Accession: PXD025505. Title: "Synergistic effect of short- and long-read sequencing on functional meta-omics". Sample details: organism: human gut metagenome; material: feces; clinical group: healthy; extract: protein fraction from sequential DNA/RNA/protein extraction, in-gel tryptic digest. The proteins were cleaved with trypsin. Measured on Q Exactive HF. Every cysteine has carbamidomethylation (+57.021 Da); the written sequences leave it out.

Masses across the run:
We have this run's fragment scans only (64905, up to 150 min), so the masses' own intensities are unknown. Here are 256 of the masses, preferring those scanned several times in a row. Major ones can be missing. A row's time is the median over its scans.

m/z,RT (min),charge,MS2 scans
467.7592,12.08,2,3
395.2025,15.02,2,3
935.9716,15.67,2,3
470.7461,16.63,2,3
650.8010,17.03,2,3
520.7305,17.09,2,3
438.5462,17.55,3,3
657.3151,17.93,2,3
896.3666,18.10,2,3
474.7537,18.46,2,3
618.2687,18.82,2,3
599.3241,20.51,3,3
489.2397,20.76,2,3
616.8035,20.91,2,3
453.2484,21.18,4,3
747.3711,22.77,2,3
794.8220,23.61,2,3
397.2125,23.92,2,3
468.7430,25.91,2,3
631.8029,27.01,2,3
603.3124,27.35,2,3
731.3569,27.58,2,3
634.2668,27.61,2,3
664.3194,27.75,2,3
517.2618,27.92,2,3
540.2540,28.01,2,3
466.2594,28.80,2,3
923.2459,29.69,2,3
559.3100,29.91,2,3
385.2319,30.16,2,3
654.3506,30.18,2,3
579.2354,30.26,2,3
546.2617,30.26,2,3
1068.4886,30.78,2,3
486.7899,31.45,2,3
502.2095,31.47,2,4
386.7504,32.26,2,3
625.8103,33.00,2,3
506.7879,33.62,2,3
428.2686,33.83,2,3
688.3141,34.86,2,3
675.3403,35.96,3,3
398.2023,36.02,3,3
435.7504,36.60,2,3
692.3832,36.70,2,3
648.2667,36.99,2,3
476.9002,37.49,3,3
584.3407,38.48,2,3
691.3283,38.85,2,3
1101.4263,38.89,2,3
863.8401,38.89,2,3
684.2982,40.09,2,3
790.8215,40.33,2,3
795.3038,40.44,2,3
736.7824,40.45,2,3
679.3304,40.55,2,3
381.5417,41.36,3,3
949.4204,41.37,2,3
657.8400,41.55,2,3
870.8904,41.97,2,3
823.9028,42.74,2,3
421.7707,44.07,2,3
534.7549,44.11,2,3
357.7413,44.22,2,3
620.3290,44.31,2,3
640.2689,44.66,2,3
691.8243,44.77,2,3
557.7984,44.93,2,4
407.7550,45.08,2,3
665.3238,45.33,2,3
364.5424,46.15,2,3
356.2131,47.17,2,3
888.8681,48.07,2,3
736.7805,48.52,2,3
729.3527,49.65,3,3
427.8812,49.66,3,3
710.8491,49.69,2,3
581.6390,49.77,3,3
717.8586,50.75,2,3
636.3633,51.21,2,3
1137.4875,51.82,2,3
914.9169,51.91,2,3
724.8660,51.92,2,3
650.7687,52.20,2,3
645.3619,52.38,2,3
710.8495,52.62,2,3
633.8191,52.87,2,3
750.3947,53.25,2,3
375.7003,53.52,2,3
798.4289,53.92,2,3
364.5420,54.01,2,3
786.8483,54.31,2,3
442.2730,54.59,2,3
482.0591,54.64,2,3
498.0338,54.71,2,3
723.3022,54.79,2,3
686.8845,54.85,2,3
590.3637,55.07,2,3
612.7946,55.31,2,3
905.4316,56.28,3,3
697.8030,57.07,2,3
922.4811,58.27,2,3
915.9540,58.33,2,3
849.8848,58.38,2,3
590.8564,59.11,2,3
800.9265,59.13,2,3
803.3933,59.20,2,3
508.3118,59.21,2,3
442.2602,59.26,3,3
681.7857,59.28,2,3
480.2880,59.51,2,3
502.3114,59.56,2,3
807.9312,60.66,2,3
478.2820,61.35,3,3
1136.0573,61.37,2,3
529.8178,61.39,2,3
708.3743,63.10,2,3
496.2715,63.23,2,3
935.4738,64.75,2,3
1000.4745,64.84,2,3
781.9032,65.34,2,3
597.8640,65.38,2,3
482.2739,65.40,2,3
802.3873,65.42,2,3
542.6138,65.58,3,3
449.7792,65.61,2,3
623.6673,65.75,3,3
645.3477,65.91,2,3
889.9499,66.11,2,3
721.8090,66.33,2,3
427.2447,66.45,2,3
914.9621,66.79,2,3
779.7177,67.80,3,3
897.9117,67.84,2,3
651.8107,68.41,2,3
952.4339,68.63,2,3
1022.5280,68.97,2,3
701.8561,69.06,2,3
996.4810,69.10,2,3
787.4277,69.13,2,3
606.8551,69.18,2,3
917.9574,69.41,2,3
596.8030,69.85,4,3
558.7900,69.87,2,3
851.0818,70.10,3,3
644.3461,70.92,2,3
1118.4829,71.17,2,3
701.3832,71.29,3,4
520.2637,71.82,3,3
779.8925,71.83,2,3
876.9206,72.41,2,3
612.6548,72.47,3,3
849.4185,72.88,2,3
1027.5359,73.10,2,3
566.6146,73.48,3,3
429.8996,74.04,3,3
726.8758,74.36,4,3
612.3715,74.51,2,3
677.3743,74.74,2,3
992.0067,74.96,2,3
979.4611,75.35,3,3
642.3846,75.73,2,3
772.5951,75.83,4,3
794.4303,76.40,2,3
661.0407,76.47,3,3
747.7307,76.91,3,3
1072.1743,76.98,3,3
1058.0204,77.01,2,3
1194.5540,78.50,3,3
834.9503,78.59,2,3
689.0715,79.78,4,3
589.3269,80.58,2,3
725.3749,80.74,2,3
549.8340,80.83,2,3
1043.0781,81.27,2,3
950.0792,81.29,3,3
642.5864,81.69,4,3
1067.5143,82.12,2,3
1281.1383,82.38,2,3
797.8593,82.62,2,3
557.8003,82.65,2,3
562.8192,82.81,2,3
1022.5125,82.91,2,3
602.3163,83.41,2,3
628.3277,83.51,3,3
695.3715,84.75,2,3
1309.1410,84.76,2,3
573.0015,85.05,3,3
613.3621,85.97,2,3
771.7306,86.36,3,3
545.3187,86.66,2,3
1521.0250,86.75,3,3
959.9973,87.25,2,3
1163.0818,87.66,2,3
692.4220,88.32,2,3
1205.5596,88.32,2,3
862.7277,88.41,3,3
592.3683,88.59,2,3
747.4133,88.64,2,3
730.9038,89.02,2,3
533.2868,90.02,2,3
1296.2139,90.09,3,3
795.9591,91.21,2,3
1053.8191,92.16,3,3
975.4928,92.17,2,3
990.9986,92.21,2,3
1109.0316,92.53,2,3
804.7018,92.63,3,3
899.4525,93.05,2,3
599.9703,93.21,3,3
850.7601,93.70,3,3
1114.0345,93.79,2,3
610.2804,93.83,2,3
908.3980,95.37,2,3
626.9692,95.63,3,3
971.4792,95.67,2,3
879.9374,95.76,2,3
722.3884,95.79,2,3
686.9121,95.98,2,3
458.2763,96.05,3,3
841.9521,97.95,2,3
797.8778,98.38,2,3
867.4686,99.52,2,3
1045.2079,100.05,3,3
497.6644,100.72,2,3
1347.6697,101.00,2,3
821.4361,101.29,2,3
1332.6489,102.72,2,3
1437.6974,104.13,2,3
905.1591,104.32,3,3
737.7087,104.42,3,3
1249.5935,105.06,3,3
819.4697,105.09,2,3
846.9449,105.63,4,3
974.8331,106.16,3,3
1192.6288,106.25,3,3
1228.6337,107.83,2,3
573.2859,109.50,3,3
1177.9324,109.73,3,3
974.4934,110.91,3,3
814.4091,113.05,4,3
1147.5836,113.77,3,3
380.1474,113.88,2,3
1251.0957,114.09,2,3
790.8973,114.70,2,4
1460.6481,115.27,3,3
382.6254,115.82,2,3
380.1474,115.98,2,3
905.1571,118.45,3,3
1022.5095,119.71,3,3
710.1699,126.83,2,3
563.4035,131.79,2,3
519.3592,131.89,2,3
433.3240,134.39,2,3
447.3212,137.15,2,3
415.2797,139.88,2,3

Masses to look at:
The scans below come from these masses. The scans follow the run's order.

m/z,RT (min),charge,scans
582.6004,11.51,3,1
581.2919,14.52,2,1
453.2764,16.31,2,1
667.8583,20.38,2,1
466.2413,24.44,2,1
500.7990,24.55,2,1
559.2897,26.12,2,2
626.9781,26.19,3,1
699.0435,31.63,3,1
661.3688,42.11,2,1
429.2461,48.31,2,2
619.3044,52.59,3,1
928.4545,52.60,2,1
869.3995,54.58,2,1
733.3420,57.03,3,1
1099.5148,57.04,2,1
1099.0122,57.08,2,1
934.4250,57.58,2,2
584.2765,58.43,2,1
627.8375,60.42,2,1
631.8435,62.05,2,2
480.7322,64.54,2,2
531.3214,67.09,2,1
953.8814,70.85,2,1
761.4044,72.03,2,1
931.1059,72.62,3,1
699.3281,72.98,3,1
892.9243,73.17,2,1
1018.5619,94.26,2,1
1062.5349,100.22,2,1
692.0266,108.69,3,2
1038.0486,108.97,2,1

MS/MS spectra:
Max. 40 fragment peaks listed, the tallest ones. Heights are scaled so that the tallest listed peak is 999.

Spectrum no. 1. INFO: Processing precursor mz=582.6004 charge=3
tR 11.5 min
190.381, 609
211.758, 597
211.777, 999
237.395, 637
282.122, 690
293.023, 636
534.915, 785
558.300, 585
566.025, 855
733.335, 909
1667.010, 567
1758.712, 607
Peak labels:
558.300	y5
282.122	b3 +SGH
Possible peptides: {"SGHSGYHHSHTTPQGR": "tentative, 60%"}

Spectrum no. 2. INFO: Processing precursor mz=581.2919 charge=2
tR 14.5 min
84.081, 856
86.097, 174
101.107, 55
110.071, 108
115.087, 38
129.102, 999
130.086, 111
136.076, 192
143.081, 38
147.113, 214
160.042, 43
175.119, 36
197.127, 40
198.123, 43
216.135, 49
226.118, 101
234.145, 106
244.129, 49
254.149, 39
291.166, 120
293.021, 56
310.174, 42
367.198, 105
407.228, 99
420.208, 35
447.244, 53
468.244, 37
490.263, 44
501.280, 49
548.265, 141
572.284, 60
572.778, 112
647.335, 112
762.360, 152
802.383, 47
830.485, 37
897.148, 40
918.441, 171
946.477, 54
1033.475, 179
Peak labels:
147.113	y1 +K
234.145	y2 +S
291.166	y3 +G
420.208	y4 +E
548.265	y6 +GA
647.335	y7 +V
762.360	y8 +D
918.441	y10 +GV
1033.475	y11 +D
244.129	b2 +KD
129.102	y1-H2O
130.086	y1-NH3
226.118	b2-H2O
101.107	a1
216.135	a2
572.284	prec-H2O^2+
572.778	prec-NH3^2+
84.081	imm K-NH3
Possible peptides: {"KDGVDVGAEGSK": "confident, 99%"}

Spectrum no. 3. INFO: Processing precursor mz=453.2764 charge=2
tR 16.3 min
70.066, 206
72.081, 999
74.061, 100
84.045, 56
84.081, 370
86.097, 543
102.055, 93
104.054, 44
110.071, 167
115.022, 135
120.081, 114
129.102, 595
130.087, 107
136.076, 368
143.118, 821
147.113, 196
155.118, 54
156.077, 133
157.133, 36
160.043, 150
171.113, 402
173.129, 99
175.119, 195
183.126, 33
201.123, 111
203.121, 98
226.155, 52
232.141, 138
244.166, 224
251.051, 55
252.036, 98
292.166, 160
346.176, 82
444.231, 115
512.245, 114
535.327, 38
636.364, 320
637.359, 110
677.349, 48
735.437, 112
Peak labels:
147.113	y1 +K
244.166	y2 +P
535.327	y4 +YK
636.364	y5 +T
735.437	y6 +V
171.113	b2 +AV
129.102	y1-H2O
130.087	y1-NH3
226.155	y2-H2O
143.118	a2
173.129	VT-CO internal
201.123	VT internal
292.166	YK internal
70.066	imm P
72.081	imm V
74.061	imm T
84.081	imm K-NH3
136.076	imm Y
Possible peptides: {"AVVTYKPK": "fairly confident, 85%"}

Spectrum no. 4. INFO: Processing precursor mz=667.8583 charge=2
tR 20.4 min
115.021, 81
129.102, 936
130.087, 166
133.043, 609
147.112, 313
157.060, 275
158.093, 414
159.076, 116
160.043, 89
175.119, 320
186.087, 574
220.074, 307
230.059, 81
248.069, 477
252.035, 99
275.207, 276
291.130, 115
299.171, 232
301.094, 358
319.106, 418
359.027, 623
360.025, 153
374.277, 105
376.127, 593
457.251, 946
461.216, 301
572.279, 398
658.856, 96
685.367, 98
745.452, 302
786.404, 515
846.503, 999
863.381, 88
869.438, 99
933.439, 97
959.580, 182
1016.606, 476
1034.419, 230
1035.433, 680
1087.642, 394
Peak labels:
147.112	y1 +K
275.207	y2 +K
374.277	y3 +V
745.452	y7
846.503	y8 +T
959.580	y9 +I
1016.606	y10 +G
1087.642	y11 +A
248.069	b2 +CS
319.106	b3 +A
376.127	b4 +G
129.102	y1-H2O
130.087	y1-NH3
230.059	b2-H2O
301.094	b3-H2O
133.043	a1
220.074	a2
658.856	prec-H2O^2+
159.076	SA internal
Possible peptides: {"CSAGITGTNVVKK": "confident, 99%"}

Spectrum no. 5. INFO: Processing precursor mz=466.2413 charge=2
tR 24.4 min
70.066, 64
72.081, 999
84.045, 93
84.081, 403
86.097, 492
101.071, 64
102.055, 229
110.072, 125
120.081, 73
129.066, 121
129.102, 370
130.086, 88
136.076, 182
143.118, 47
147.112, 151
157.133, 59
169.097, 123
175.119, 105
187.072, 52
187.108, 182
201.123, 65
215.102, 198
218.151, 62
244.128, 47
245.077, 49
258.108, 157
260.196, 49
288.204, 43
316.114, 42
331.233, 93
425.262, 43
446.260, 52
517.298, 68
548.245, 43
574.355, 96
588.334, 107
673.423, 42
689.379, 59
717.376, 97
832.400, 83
Peak labels:
147.112	y1 +K
260.196	y2 +L
331.233	y3 +A
446.260	y4 +D
517.298	y5 +A
588.334	y6 +A
717.376	y7 +E
832.400	y8 +D
215.102	b2 +VD
129.102	y1-H2O
130.086	y1-NH3
187.108	a2
187.072	AD internal
245.077	DE internal
258.108	AAD internal
316.114	DEA internal
72.081	imm V
84.045	imm E-H2O
84.081	imm K-NH3
86.097	imm L/I
102.055	imm E
Possible peptides: {"VDEAADALK": "confident, 99%"}

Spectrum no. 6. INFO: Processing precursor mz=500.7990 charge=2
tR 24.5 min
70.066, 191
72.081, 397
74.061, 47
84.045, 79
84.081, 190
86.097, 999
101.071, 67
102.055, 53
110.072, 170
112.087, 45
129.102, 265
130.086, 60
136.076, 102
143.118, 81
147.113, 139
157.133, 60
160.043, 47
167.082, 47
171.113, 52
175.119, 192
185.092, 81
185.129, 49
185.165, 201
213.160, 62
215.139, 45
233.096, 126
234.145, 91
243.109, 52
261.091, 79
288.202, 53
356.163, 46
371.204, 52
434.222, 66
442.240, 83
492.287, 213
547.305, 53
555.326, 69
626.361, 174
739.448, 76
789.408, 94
Peak labels:
175.119	y1 +R
626.361	b5
739.448	b6 +I
492.287	prec-NH3^2+
185.165	VL-CO internal
213.160	VL internal
72.081	imm V
84.045	imm E-H2O
86.097	imm L/I
101.071	imm Q
102.055	imm E
112.087	imm R-NH3
Possible peptides: {"REVLQISR": "fairly confident, 90%"}

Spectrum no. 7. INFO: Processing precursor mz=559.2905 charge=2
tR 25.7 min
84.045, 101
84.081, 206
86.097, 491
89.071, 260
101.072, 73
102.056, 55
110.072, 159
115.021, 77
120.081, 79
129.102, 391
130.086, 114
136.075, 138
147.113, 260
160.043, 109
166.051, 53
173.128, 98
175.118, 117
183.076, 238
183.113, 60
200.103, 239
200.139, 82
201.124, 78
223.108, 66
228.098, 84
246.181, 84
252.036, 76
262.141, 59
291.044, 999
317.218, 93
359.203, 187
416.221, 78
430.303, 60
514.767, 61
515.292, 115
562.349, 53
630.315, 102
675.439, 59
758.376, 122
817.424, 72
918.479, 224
Peak labels:
147.113	y1 +K
246.181	y2 +V
317.218	y3 +A
430.303	y4 +L
817.424	y7 +EEE
918.479	y8 +T
200.103	b2 +AQ
129.102	y1-H2O
130.086	y1-NH3
514.767	y9-H2O^2+
183.076	b2-NH3
84.045	imm E-H2O
84.081	imm K-NH3
86.097	imm L/I
101.072	imm Q
102.056	imm E
Possible peptides: {"AQTEEELAVK": "confident, 99%"}

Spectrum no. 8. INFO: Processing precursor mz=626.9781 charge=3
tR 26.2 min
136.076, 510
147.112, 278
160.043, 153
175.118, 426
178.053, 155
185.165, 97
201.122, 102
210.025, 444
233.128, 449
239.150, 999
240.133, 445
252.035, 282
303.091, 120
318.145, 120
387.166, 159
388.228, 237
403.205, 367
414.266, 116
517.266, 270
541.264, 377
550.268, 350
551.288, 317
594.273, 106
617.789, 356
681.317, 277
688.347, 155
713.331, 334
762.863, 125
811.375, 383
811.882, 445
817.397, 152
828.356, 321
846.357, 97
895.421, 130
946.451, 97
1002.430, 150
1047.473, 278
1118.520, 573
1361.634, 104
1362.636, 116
Peak labels:
175.118	y1 +R
388.228	y4 +AAA
551.288	y5 +Y
688.347	y6 +H
817.397	y7 +E
946.451	y8 +E
1047.473	y9 +T
1118.520	y10 +A
1361.634	y13 +GSV
681.317	y13^2+
762.863	y14^2+ +Y
811.375	y15^2+ +P
517.266	b4
239.150	b2-H2O
240.133	b2-NH3
318.145	PYG internal
136.076	imm Y
811.882	y15^2+ 13C
1362.636	y13 13C
Possible peptides: {"QKPYGSVATEEHYAAAR isolated at M+1": "confident, 99%"}

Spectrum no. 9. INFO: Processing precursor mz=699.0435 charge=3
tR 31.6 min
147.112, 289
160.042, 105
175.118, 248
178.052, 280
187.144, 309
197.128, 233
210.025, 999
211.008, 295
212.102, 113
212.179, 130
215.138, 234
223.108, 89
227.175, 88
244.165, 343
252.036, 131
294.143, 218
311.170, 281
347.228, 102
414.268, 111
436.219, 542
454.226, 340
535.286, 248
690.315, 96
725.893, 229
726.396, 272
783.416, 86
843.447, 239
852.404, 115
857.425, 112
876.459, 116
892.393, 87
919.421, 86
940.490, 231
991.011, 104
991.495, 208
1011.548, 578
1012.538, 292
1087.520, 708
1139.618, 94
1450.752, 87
Peak labels:
147.112	y1 +K
843.447	y7
1011.548	y9 +PA
725.893	y13^2+
940.490	y17^2+
991.011	y18^2+ +T
215.138	b2 +LT
197.128	b2-H2O
187.144	a2
311.170	VNP internal
726.396	y13^2+ 13C
Possible peptides: {"LTESVNPDVKPAPDNIKEK isolated at M+1": "fairly confident, 85%"}

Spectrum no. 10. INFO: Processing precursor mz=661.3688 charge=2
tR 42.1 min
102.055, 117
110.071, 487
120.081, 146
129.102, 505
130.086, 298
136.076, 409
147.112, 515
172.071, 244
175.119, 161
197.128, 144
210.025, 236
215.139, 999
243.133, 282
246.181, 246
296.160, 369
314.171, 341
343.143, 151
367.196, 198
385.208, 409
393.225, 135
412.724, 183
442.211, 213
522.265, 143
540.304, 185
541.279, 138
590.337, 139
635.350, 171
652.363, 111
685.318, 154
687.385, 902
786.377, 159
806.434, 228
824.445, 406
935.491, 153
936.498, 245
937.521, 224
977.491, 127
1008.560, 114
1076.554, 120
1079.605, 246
Peak labels:
147.112	y1 +K
246.181	y2 +V
590.337	y5 +NMV
687.385	y6 +P
824.445	y7 +H
412.724	y7^2+
937.521	y8 +I
1008.560	y9 +A
1079.605	y10 +A
540.304	y10^2+
243.133	b2 +EI
314.171	b3 +A
385.208	b4 +A
635.350	b6 +IH
977.491	b9 +PNM
1076.554	b10 +V
129.102	y1-H2O
130.086	y1-NH3
296.160	b3-H2O
367.196	b4-H2O
102.055	a1
215.139	a2
652.363	prec-H2O^2+
343.143	PNM internal
393.225	AAIH internal
442.211	PNMV internal
541.279	PNMVV internal
110.071	imm H
Possible peptides: {"EIAAIHPNMVVK": "confident, 99%"}

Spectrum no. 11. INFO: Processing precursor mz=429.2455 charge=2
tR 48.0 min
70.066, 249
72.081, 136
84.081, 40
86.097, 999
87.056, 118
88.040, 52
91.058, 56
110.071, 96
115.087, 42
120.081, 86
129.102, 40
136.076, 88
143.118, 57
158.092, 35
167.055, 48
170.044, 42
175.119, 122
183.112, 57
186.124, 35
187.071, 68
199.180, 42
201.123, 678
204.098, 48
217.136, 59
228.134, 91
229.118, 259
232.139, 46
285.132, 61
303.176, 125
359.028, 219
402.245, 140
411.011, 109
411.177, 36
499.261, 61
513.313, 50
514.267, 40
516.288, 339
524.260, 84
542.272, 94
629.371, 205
Peak labels:
175.119	y1 +R
232.139	y2 +G
303.176	y3 +A
402.245	y4 +V
516.288	y5 +N
629.371	y6 +L
229.118	b2 +DL
158.092	y1-NH3
499.261	y5-NH3
88.040	a1
201.123	a2
228.134	LN internal
72.081	imm V
86.097	imm L/I
87.056	imm N
Possible peptides: {"DLLNVAGR": "confident, 98%"}

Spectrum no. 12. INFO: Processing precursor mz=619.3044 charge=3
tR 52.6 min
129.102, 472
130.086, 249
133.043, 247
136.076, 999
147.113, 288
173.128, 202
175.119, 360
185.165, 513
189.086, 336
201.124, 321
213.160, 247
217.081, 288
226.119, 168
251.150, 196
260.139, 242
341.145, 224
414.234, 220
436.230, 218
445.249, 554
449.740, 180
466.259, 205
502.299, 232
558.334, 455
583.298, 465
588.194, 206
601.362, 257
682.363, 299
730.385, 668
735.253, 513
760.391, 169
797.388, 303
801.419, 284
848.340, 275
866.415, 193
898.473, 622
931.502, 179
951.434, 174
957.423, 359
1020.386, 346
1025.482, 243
Peak labels:
175.119	y1 +R
445.249	y5
558.334	y6 +I
730.385	y8 +GD
801.419	y9 +A
898.473	y10 +P
449.740	y10^2+
251.150	b2 +HI
436.230	b4 +GQ
583.298	b5 +F
682.363	b6 +V
797.388	b7 +D
957.423	b8 +C
226.119	PAG internal
341.145	PAGD internal
133.043	imm C(cam)
Possible peptides: {"HIGQFVDCPAGDIGVGGR isolated at M+1": "confident, 99%"}

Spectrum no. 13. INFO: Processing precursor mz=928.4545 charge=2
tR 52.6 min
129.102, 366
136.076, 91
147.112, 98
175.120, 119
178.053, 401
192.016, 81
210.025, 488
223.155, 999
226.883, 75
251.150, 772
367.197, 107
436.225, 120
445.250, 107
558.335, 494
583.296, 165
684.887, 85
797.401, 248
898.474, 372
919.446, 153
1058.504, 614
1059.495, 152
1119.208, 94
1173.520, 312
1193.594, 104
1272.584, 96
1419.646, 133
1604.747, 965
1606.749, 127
Peak labels:
175.120	y1 +R
445.250	y5
558.335	y6 +I
898.474	y10
1058.504	y11 +C
1173.520	y12 +D
1272.584	y13 +V
1419.646	y14 +F
1604.747	y16 +GQ
251.150	b2 +HI
436.225	b4 +GQ
583.296	b5 +F
797.401	b7 +VD
1606.749	b16-NH3
223.155	a2
919.446	prec-NH3^2+
Possible peptides: {"HIGQFVDCPAGDIGVGGR isolated at M+1": "confident, 99%"}

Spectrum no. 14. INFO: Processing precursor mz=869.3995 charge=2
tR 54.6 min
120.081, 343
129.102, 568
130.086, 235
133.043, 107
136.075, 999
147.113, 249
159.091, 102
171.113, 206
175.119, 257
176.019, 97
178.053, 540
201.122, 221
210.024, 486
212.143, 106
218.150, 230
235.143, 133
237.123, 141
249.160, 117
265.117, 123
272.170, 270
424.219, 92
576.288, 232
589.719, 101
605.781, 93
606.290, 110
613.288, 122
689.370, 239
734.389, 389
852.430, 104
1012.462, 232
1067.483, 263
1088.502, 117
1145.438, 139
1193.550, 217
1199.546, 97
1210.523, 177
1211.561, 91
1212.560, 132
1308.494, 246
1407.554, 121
Peak labels:
147.113	y1 +K
218.150	y2 +A
1088.502	y9
613.288	y10^2+ +H
265.117	b2 +TY
1145.438	b9
1308.494	b10 +Y
1407.554	b11 +V
129.102	y1-H2O
130.086	y1-NH3
201.122	y2-NH3
237.123	a2
120.081	imm F
133.043	imm C(cam)
136.075	imm Y
Possible peptides: {"TYTFHGDCYYVLAK": "confident, 99%"}

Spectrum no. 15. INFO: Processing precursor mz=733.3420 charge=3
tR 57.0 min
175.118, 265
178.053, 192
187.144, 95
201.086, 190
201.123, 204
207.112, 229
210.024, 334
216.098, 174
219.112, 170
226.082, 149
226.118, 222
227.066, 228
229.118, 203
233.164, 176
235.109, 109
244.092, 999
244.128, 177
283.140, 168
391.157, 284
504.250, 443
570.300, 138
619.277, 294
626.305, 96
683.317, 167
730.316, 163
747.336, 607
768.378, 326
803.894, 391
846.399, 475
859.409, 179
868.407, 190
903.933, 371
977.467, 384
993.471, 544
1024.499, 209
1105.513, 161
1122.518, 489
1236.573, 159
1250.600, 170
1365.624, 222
Peak labels:
175.118	y1 +R
504.250	y4 +NQS
619.277	y5 +D
747.336	y6 +Q
846.399	y7 +V
993.471	y8 +F
1122.518	y9 +E
1250.600	y10 +K
1365.624	y11 +D
683.317	y11^2+
768.378	y13^2+ +GI
803.894	y14^2+ +A
868.407	y15^2+ +E
903.933	y16^2+ +A
977.467	y17^2+ +F
244.092	b2 +DQ
391.157	b3 +F
730.316	y6-NH3
859.409	y15-H2O^2+
226.082	b2-H2O
227.066	b2-NH3
216.098	a2
201.086	AE internal
201.123	ID-CO internal
219.112	FA internal
229.118	ID internal
244.128	DK internal
Possible peptides: {"DQFAEAGIDKEFVQDNQSR isolated at M+1": "confident, 99%"}

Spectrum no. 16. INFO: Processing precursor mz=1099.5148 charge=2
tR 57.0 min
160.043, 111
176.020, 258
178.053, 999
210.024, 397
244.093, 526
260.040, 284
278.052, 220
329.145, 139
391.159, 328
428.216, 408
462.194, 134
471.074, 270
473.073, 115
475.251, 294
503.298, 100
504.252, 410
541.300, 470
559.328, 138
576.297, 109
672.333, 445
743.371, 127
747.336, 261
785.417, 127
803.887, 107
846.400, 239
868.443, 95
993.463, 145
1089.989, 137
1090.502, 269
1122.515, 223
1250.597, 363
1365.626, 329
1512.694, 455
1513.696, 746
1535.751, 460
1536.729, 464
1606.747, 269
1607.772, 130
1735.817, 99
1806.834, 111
Peak labels:
504.252	y4
747.336	y6 +QD
846.400	y7 +V
993.463	y8 +F
1122.515	y9 +E
1250.597	y10 +K
1365.626	y11 +D
1535.751	y13 +GI
1606.747	y14 +A
803.887	y14^2+
1735.817	y15 +E
1806.834	y16 +A
244.093	b2 +DQ
391.159	b3 +F
462.194	b4 +A
1089.989	prec-H2O^2+
1090.502	prec-NH3^2+
329.145	AEAG internal
Possible peptides: {"DQFAEAGIDKEFVQDNQSR isolated at M+1": "confident, 99%"}

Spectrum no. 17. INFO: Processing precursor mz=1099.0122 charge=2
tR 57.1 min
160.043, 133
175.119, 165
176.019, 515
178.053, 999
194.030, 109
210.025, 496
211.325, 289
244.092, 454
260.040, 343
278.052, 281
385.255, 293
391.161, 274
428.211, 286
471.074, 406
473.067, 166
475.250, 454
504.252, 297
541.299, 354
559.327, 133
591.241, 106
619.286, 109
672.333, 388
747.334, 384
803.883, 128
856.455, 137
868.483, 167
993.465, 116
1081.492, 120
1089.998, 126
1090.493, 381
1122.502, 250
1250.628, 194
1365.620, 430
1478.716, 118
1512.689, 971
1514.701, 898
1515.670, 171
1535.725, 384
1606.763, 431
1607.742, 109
Peak labels:
175.119	y1 +R
504.252	y4 +NQS
619.286	y5 +D
747.334	y6 +Q
993.465	y8 +FV
1122.502	y9 +E
1250.628	y10 +K
1365.620	y11 +D
1478.716	y12 +I
1535.725	y13 +G
1606.763	y14 +A
803.883	y14^2+
244.092	b2 +DQ
391.161	b3 +F
591.241	b5 +AE
1089.998	prec-H2O^2+
1090.493	prec-NH3^2+
Possible peptides: {"DQFAEAGIDKEFVQDNQSR": "confident, 99%"}

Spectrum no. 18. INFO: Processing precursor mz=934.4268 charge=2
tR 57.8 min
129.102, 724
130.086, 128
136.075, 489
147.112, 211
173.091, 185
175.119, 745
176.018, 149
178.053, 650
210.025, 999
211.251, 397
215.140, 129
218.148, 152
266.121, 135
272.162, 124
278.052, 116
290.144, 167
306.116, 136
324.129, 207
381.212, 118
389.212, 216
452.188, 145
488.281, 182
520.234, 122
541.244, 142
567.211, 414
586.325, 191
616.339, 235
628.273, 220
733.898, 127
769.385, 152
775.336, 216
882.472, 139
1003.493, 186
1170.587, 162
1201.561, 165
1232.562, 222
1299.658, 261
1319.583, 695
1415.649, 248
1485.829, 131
Peak labels:
147.112	y1 +K
218.148	y2 +A
381.212	y3 +Y
541.244	y4 +C
628.273	y5 +S
775.336	y6 +F
1201.561	y10
1415.649	y12 +DV
324.129	b3 +ADH
452.188	b4 +Q
567.211	b5 +D
129.102	y1-H2O
130.086	y1-NH3
306.116	b3-H2O
136.075	imm Y
Possible peptides: {"ADHQDVANQLFSCYAK isolated at M+1": "confident, 99%"}

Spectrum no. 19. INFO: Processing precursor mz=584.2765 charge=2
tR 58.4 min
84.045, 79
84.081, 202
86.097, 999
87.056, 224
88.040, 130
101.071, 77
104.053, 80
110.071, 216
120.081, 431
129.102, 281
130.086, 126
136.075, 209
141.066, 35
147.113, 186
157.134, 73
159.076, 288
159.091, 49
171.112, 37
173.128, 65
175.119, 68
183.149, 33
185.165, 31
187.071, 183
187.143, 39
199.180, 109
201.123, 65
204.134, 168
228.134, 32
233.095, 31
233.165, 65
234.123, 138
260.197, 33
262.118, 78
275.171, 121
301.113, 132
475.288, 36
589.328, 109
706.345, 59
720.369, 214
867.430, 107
Peak labels:
147.113	y1 +K
204.134	y2 +G
275.171	y3 +A
475.288	y5 +SL
589.328	y6 +N
720.369	y7 +M
867.430	y8 +F
187.071	b2 +DA
301.113	b3 +N
129.102	y1-H2O
130.086	y1-NH3
88.040	a1
159.076	a2
173.128	SL-CO internal
201.123	SL internal
234.123	NF-CO internal
262.118	NF internal
84.081	imm K-NH3
86.097	imm L/I
87.056	imm N
104.053	imm M
120.081	imm F
Possible peptides: {"DANFMNSLAGK": "confident, 99%"}

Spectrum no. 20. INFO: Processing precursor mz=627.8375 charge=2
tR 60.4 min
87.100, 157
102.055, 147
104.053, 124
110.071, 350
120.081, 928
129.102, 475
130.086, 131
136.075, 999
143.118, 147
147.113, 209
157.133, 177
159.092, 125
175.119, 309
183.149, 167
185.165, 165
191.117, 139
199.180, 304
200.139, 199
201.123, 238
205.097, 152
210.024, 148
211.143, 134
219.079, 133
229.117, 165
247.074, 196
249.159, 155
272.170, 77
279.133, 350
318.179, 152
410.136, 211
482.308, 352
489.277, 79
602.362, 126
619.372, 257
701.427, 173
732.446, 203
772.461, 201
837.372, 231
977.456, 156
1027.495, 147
Peak labels:
175.119	y1 +R
272.170	y2 +P
482.308	y4 +PL
619.372	y5 +H
732.446	y6 +L
247.074	b2 +DM
410.136	b3 +Y
219.079	a2
104.053	imm M
110.071	imm H
136.075	imm Y
Possible peptides: {"DMYILHPLPR": "confident, 99%"}

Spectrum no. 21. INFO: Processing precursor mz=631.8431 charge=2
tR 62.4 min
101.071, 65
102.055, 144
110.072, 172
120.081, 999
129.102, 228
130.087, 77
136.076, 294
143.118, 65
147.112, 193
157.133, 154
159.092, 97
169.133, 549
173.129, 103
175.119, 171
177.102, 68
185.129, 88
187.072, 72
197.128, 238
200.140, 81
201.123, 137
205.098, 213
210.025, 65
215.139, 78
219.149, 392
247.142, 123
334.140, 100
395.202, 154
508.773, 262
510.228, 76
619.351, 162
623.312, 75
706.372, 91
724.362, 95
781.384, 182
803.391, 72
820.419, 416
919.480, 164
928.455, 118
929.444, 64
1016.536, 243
Peak labels:
147.112	y1 +K
619.351	y5
706.372	y6 +S
820.419	y7 +N
919.480	y8 +V
1016.536	y9 +P
508.773	y9^2+
247.142	b2 +VF
129.102	y1-H2O
130.087	y1-NH3
803.391	y7-NH3
724.362	b7-NH3
219.149	a2
169.133	PV-CO internal
197.128	PV internal
102.055	imm E
120.081	imm F
Possible peptides: {"VFPVNSPFVEK": "confident, 99%"}

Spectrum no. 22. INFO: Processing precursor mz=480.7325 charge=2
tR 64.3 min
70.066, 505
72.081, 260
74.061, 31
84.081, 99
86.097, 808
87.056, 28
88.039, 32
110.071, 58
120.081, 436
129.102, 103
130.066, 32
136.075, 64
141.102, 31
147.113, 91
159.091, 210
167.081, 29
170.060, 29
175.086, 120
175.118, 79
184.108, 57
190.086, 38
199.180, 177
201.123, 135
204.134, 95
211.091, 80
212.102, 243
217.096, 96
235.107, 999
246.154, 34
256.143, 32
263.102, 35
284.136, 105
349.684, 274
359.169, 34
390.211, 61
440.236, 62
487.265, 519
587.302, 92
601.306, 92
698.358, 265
Peak labels:
147.113	y1 +K
204.134	y2 +G
390.211	y3 +W
487.265	y4 +P
601.306	y5 +N
698.358	y6 +P
349.684	y6^2+
263.102	b2 +DF
129.102	y1-H2O
88.039	a1
235.107	a2
184.108	PN-CO internal
212.102	PN internal
359.169	FPN internal
70.066	imm P
84.081	imm K-NH3
87.056	imm N
120.081	imm F
159.091	imm W
Possible peptides: {"DFPNPWGK": "confident, 99%"}

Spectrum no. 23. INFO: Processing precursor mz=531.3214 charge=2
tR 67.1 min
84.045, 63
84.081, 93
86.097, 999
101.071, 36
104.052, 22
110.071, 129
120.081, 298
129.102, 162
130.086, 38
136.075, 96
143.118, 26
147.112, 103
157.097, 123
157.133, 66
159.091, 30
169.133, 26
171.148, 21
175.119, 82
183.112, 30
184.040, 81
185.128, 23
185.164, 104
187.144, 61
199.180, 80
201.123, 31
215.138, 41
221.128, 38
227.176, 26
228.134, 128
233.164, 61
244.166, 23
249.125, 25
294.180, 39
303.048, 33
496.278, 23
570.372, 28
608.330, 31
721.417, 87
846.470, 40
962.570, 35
Peak labels:
147.112	y1 +K
294.180	y2 +F
721.417	y6
962.570	y9 +GAL
157.097	b2 +VG
228.134	b3 +A
130.086	y1-NH3
129.102	a2
157.133	AL-CO internal
185.128	AL internal
187.144	LT-CO internal
199.180	LL-CO internal
215.138	LT internal
227.176	LL internal
84.081	imm K-NH3
86.097	imm L/I
120.081	imm F
Possible peptides: {"VGALLTNVFK": "confident, 99%"}

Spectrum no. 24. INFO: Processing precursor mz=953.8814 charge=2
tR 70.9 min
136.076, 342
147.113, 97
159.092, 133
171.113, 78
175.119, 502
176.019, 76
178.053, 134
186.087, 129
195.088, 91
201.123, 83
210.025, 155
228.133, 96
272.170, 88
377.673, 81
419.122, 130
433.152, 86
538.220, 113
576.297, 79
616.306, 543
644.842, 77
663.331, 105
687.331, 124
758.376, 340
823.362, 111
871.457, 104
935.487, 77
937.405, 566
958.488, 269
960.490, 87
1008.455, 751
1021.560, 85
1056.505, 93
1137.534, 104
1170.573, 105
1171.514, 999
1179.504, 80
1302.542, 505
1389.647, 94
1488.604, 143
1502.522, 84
Peak labels:
175.119	y1 +R
576.297	y5
663.331	y6 +S
823.362	y7 +C
937.405	y8 +N
1008.455	y9 +A
1171.514	y10 +Y
1302.542	y11 +M
1488.604	y12 +W
419.122	b4
186.087	AN internal
433.152	MDW internal
136.076	imm Y
159.092	imm W
Possible peptides: {"N[+0.9840]GMDWMYANCSTTAQR": "fairly confident, 90%"}

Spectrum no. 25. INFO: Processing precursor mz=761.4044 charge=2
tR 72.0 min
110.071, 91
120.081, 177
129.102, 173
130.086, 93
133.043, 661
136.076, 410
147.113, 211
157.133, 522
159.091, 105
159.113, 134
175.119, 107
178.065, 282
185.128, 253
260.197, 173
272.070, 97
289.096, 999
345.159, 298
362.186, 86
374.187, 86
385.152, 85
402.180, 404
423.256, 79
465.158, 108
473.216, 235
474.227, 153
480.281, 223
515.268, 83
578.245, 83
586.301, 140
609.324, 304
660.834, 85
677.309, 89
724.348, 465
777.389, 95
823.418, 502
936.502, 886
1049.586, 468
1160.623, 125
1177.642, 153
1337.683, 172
Peak labels:
147.113	y1 +K
260.197	y2 +I
423.256	y3 +Y
480.281	y4 +G
609.324	y5 +E
724.348	y6 +D
823.418	y7 +V
936.502	y8 +L
1049.586	y9 +I
1177.642	y10 +Q
1337.683	y11 +C
185.128	b2 +AI
345.159	b3 +C
473.216	b4 +Q
586.301	b5 +I
129.102	y1-H2O
130.086	y1-NH3
1160.623	y10-NH3
660.834	y11-NH3^2+
157.133	a2
289.096	CQ internal
402.180	ICQ internal
465.158	DEGY internal
133.043	imm C(cam)
136.076	imm Y
Possible peptides: {"AICQILVDEGYIK": "confident, 99%"}

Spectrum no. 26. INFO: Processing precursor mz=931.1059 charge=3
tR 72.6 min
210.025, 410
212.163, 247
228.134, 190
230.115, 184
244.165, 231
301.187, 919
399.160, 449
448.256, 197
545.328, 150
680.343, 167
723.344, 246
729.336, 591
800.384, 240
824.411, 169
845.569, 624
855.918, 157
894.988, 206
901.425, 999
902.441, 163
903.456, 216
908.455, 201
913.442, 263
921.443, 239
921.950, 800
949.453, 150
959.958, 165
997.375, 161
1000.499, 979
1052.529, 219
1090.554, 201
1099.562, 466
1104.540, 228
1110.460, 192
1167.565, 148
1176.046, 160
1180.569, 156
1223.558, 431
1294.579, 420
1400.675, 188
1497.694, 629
Peak labels:
729.336	y6
800.384	y7 +A
901.425	y8 +T
1000.499	y9 +V
1099.562	y10 +V
1400.675	y12 +DW
1497.694	y13 +P
997.375	b9
1110.460	b10 +L
1223.558	b11 +I
1294.579	b12 +A
Possible peptides: {"SFYHTCGGSLIAPDWVVTAGHCISR": "fairly confident, 90%"}

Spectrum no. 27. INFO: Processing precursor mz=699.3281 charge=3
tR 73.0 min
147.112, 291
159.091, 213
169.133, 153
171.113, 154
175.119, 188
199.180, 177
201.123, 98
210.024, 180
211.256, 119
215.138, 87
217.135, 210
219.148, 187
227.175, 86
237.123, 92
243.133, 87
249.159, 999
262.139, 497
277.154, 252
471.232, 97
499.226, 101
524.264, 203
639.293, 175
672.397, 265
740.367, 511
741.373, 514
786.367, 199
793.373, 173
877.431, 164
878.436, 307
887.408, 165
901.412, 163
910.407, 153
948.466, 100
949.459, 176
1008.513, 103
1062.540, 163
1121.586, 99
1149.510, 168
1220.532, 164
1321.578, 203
Peak labels:
147.112	y1 +K
262.139	y2 +D
524.264	y4 +YV
639.293	y5 +D
786.367	y6 +F
887.408	y7 +T
1149.510	y9 +FD
1220.532	y10 +A
1321.578	y11 +T
910.407	y15^2+
277.154	b2 +IY
901.412	y15-H2O^2+
249.159	a2
499.226	PTYH internal
Possible peptides: {"IYPTYHTAFDTFDYVDK": "confident, 99%"}

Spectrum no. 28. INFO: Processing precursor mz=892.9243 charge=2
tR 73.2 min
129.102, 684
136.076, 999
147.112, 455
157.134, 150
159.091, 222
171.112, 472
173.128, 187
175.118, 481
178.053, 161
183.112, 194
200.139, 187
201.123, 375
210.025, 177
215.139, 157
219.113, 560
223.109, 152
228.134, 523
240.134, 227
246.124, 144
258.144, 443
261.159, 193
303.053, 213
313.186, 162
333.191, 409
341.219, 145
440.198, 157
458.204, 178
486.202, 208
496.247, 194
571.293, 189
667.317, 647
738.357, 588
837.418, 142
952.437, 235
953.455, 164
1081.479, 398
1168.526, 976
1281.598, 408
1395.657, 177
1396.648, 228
Peak labels:
147.112	y1 +K
333.191	y2 +W
496.247	y3 +Y
667.317	y5 +GN
738.357	y6 +A
837.418	y7 +V
952.437	y8 +D
1081.479	y9 +E
1168.526	y10 +S
1281.598	y11 +L
1395.657	y12 +N
171.112	b2 +IG
258.144	b3 +S
129.102	y1-H2O
240.134	b3-H2O
486.202	b5-NH3
173.128	LS-CO internal
183.112	LS-H2O internal
200.139	NL-CO internal
201.123	LS internal
228.134	NL internal
136.076	imm Y
159.091	imm W
Possible peptides: {"IGSMNLSEDVAGNYWK isolated at M+1": "confident, 99%"}

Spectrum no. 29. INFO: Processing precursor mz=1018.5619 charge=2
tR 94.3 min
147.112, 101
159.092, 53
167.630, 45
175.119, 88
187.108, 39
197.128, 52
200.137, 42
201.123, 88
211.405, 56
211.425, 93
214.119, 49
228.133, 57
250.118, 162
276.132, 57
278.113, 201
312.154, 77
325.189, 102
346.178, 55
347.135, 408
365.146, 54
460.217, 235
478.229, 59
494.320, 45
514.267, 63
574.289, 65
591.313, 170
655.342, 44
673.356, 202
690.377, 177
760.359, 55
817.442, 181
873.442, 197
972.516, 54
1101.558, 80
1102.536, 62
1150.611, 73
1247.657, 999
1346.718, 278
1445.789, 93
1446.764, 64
Peak labels:
147.112	y1 +K
817.442	y8
1150.611	y11 +GYI
1247.657	y12 +P
1346.718	y13 +V
1445.789	y14 +V
278.113	b2 +NY
365.146	b3 +S
478.229	b4 +L
591.313	b5 +L
690.377	b6 +V
347.135	b3-H2O
460.217	b4-H2O
574.289	b5-NH3
673.356	b6-NH3
250.118	a2
197.128	VP internal
201.123	SL internal
Possible peptides: {"NYSLLVVPGYIGSNAILDK": "leaning, 80%", "NYSLLVVPGYLGSNAILDK": "doubtful, 15%"}

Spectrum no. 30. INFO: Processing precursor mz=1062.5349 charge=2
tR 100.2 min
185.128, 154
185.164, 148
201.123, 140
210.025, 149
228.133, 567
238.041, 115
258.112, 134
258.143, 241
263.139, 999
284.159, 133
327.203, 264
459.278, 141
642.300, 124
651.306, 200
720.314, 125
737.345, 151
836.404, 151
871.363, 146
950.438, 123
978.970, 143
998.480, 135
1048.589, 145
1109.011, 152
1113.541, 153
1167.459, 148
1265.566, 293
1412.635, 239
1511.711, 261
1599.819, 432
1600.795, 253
Peak labels:
737.345	y7
836.404	y8 +V
1265.566	y12
1412.635	y13 +F
1511.711	y14 +V
258.143	b3 +SGI
720.314	y7-NH3
228.133	VGA internal
Possible peptides: {"SGILQIVFGEENVGAEGFEK isolated at M+1": "fairly confident, 85%"}

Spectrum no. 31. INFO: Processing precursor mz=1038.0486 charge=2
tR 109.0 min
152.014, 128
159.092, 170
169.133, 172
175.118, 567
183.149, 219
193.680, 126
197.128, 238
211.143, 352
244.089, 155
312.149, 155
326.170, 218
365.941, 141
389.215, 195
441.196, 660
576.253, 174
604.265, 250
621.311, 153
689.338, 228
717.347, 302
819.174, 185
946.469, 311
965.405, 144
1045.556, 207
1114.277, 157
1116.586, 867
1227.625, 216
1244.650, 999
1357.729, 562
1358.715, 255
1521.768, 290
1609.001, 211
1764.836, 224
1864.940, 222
Peak labels:
175.118	y1 +R
389.215	y3 +VD
946.469	y8
1045.556	y9 +V
1116.586	y10 +A
1244.650	y11 +Q
1357.729	y12 +I
1764.836	y15 +EDY
211.143	b2 +IP
717.347	b6
1227.625	y11-NH3
183.149	a2
169.133	PV-CO internal
197.128	PV internal
326.170	PVE internal
441.196	PVED internal
Possible peptides: {"IPVEDYIQAVETLVDVDR isolated at M+1": "confident, 99%"}

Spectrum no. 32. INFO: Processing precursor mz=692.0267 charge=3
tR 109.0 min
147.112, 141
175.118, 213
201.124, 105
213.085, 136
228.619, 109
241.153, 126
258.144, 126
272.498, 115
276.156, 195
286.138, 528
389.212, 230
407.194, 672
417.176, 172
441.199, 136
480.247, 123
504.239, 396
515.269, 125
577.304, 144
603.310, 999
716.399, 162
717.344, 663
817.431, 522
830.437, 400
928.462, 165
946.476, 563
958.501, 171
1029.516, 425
Peak labels:
175.118	y1 +R
389.212	y3 +VD
504.239	y4 +D
603.310	y5 +V
716.399	y6 +L
817.431	y7 +T
946.476	y8 +E
717.344	b6
830.437	b7 +I
958.501	b8 +Q
1029.516	b9 +A
928.462	y8-H2O
441.199	PVED internal
Possible peptides: {"IPVEDYIQAVETLVDVDR": "confident, 99%"}

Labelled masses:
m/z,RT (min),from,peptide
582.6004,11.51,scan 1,SGHSGYHHSHTTPQGR (uncertain)
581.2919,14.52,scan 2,KDGVDVGAEGSK
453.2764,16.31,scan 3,AVVTYKPK
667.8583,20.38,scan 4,CSAGITGTNVVKK
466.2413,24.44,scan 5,VDEAADALK
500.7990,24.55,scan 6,REVLQISR
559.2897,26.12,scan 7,AQTEEELAVK
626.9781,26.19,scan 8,QKPYGSVATEEHYAAAR isolated at M+1
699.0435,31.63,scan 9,LTESVNPDVKPAPDNIKEK isolated at M+1
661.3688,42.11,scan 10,EIAAIHPNMVVK
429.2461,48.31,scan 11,DLLNVAGR
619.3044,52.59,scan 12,HIGQFVDCPAGDIGVGGR isolated at M+1
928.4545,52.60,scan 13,HIGQFVDCPAGDIGVGGR isolated at M+1
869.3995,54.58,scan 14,TYTFHGDCYYVLAK
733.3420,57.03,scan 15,DQFAEAGIDKEFVQDNQSR isolated at M+1
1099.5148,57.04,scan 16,DQFAEAGIDKEFVQDNQSR isolated at M+1
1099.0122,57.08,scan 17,DQFAEAGIDKEFVQDNQSR
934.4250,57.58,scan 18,ADHQDVANQLFSCYAK isolated at M+1
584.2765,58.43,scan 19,DANFMNSLAGK
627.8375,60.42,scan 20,DMYILHPLPR
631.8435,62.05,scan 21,VFPVNSPFVEK
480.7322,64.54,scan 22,DFPNPWGK
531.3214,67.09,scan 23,VGALLTNVFK
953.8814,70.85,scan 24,N[+0.9840]GMDWMYANCSTTAQR
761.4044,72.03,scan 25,AICQILVDEGYIK
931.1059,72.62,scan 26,SFYHTCGGSLIAPDWVVTAGHCISR
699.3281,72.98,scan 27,IYPTYHTAFDTFDYVDK
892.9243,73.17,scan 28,IGSMNLSEDVAGNYWK isolated at M+1
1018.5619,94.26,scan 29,NYSLLVVPGYIGSNAILDK (I or L uncertain)
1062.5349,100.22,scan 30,SGILQIVFGEENVGAEGFEK isolated at M+1
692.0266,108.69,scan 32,IPVEDYIQAVETLVDVDR
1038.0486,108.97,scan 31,IPVEDYIQAVETLVDVDR isolated at M+1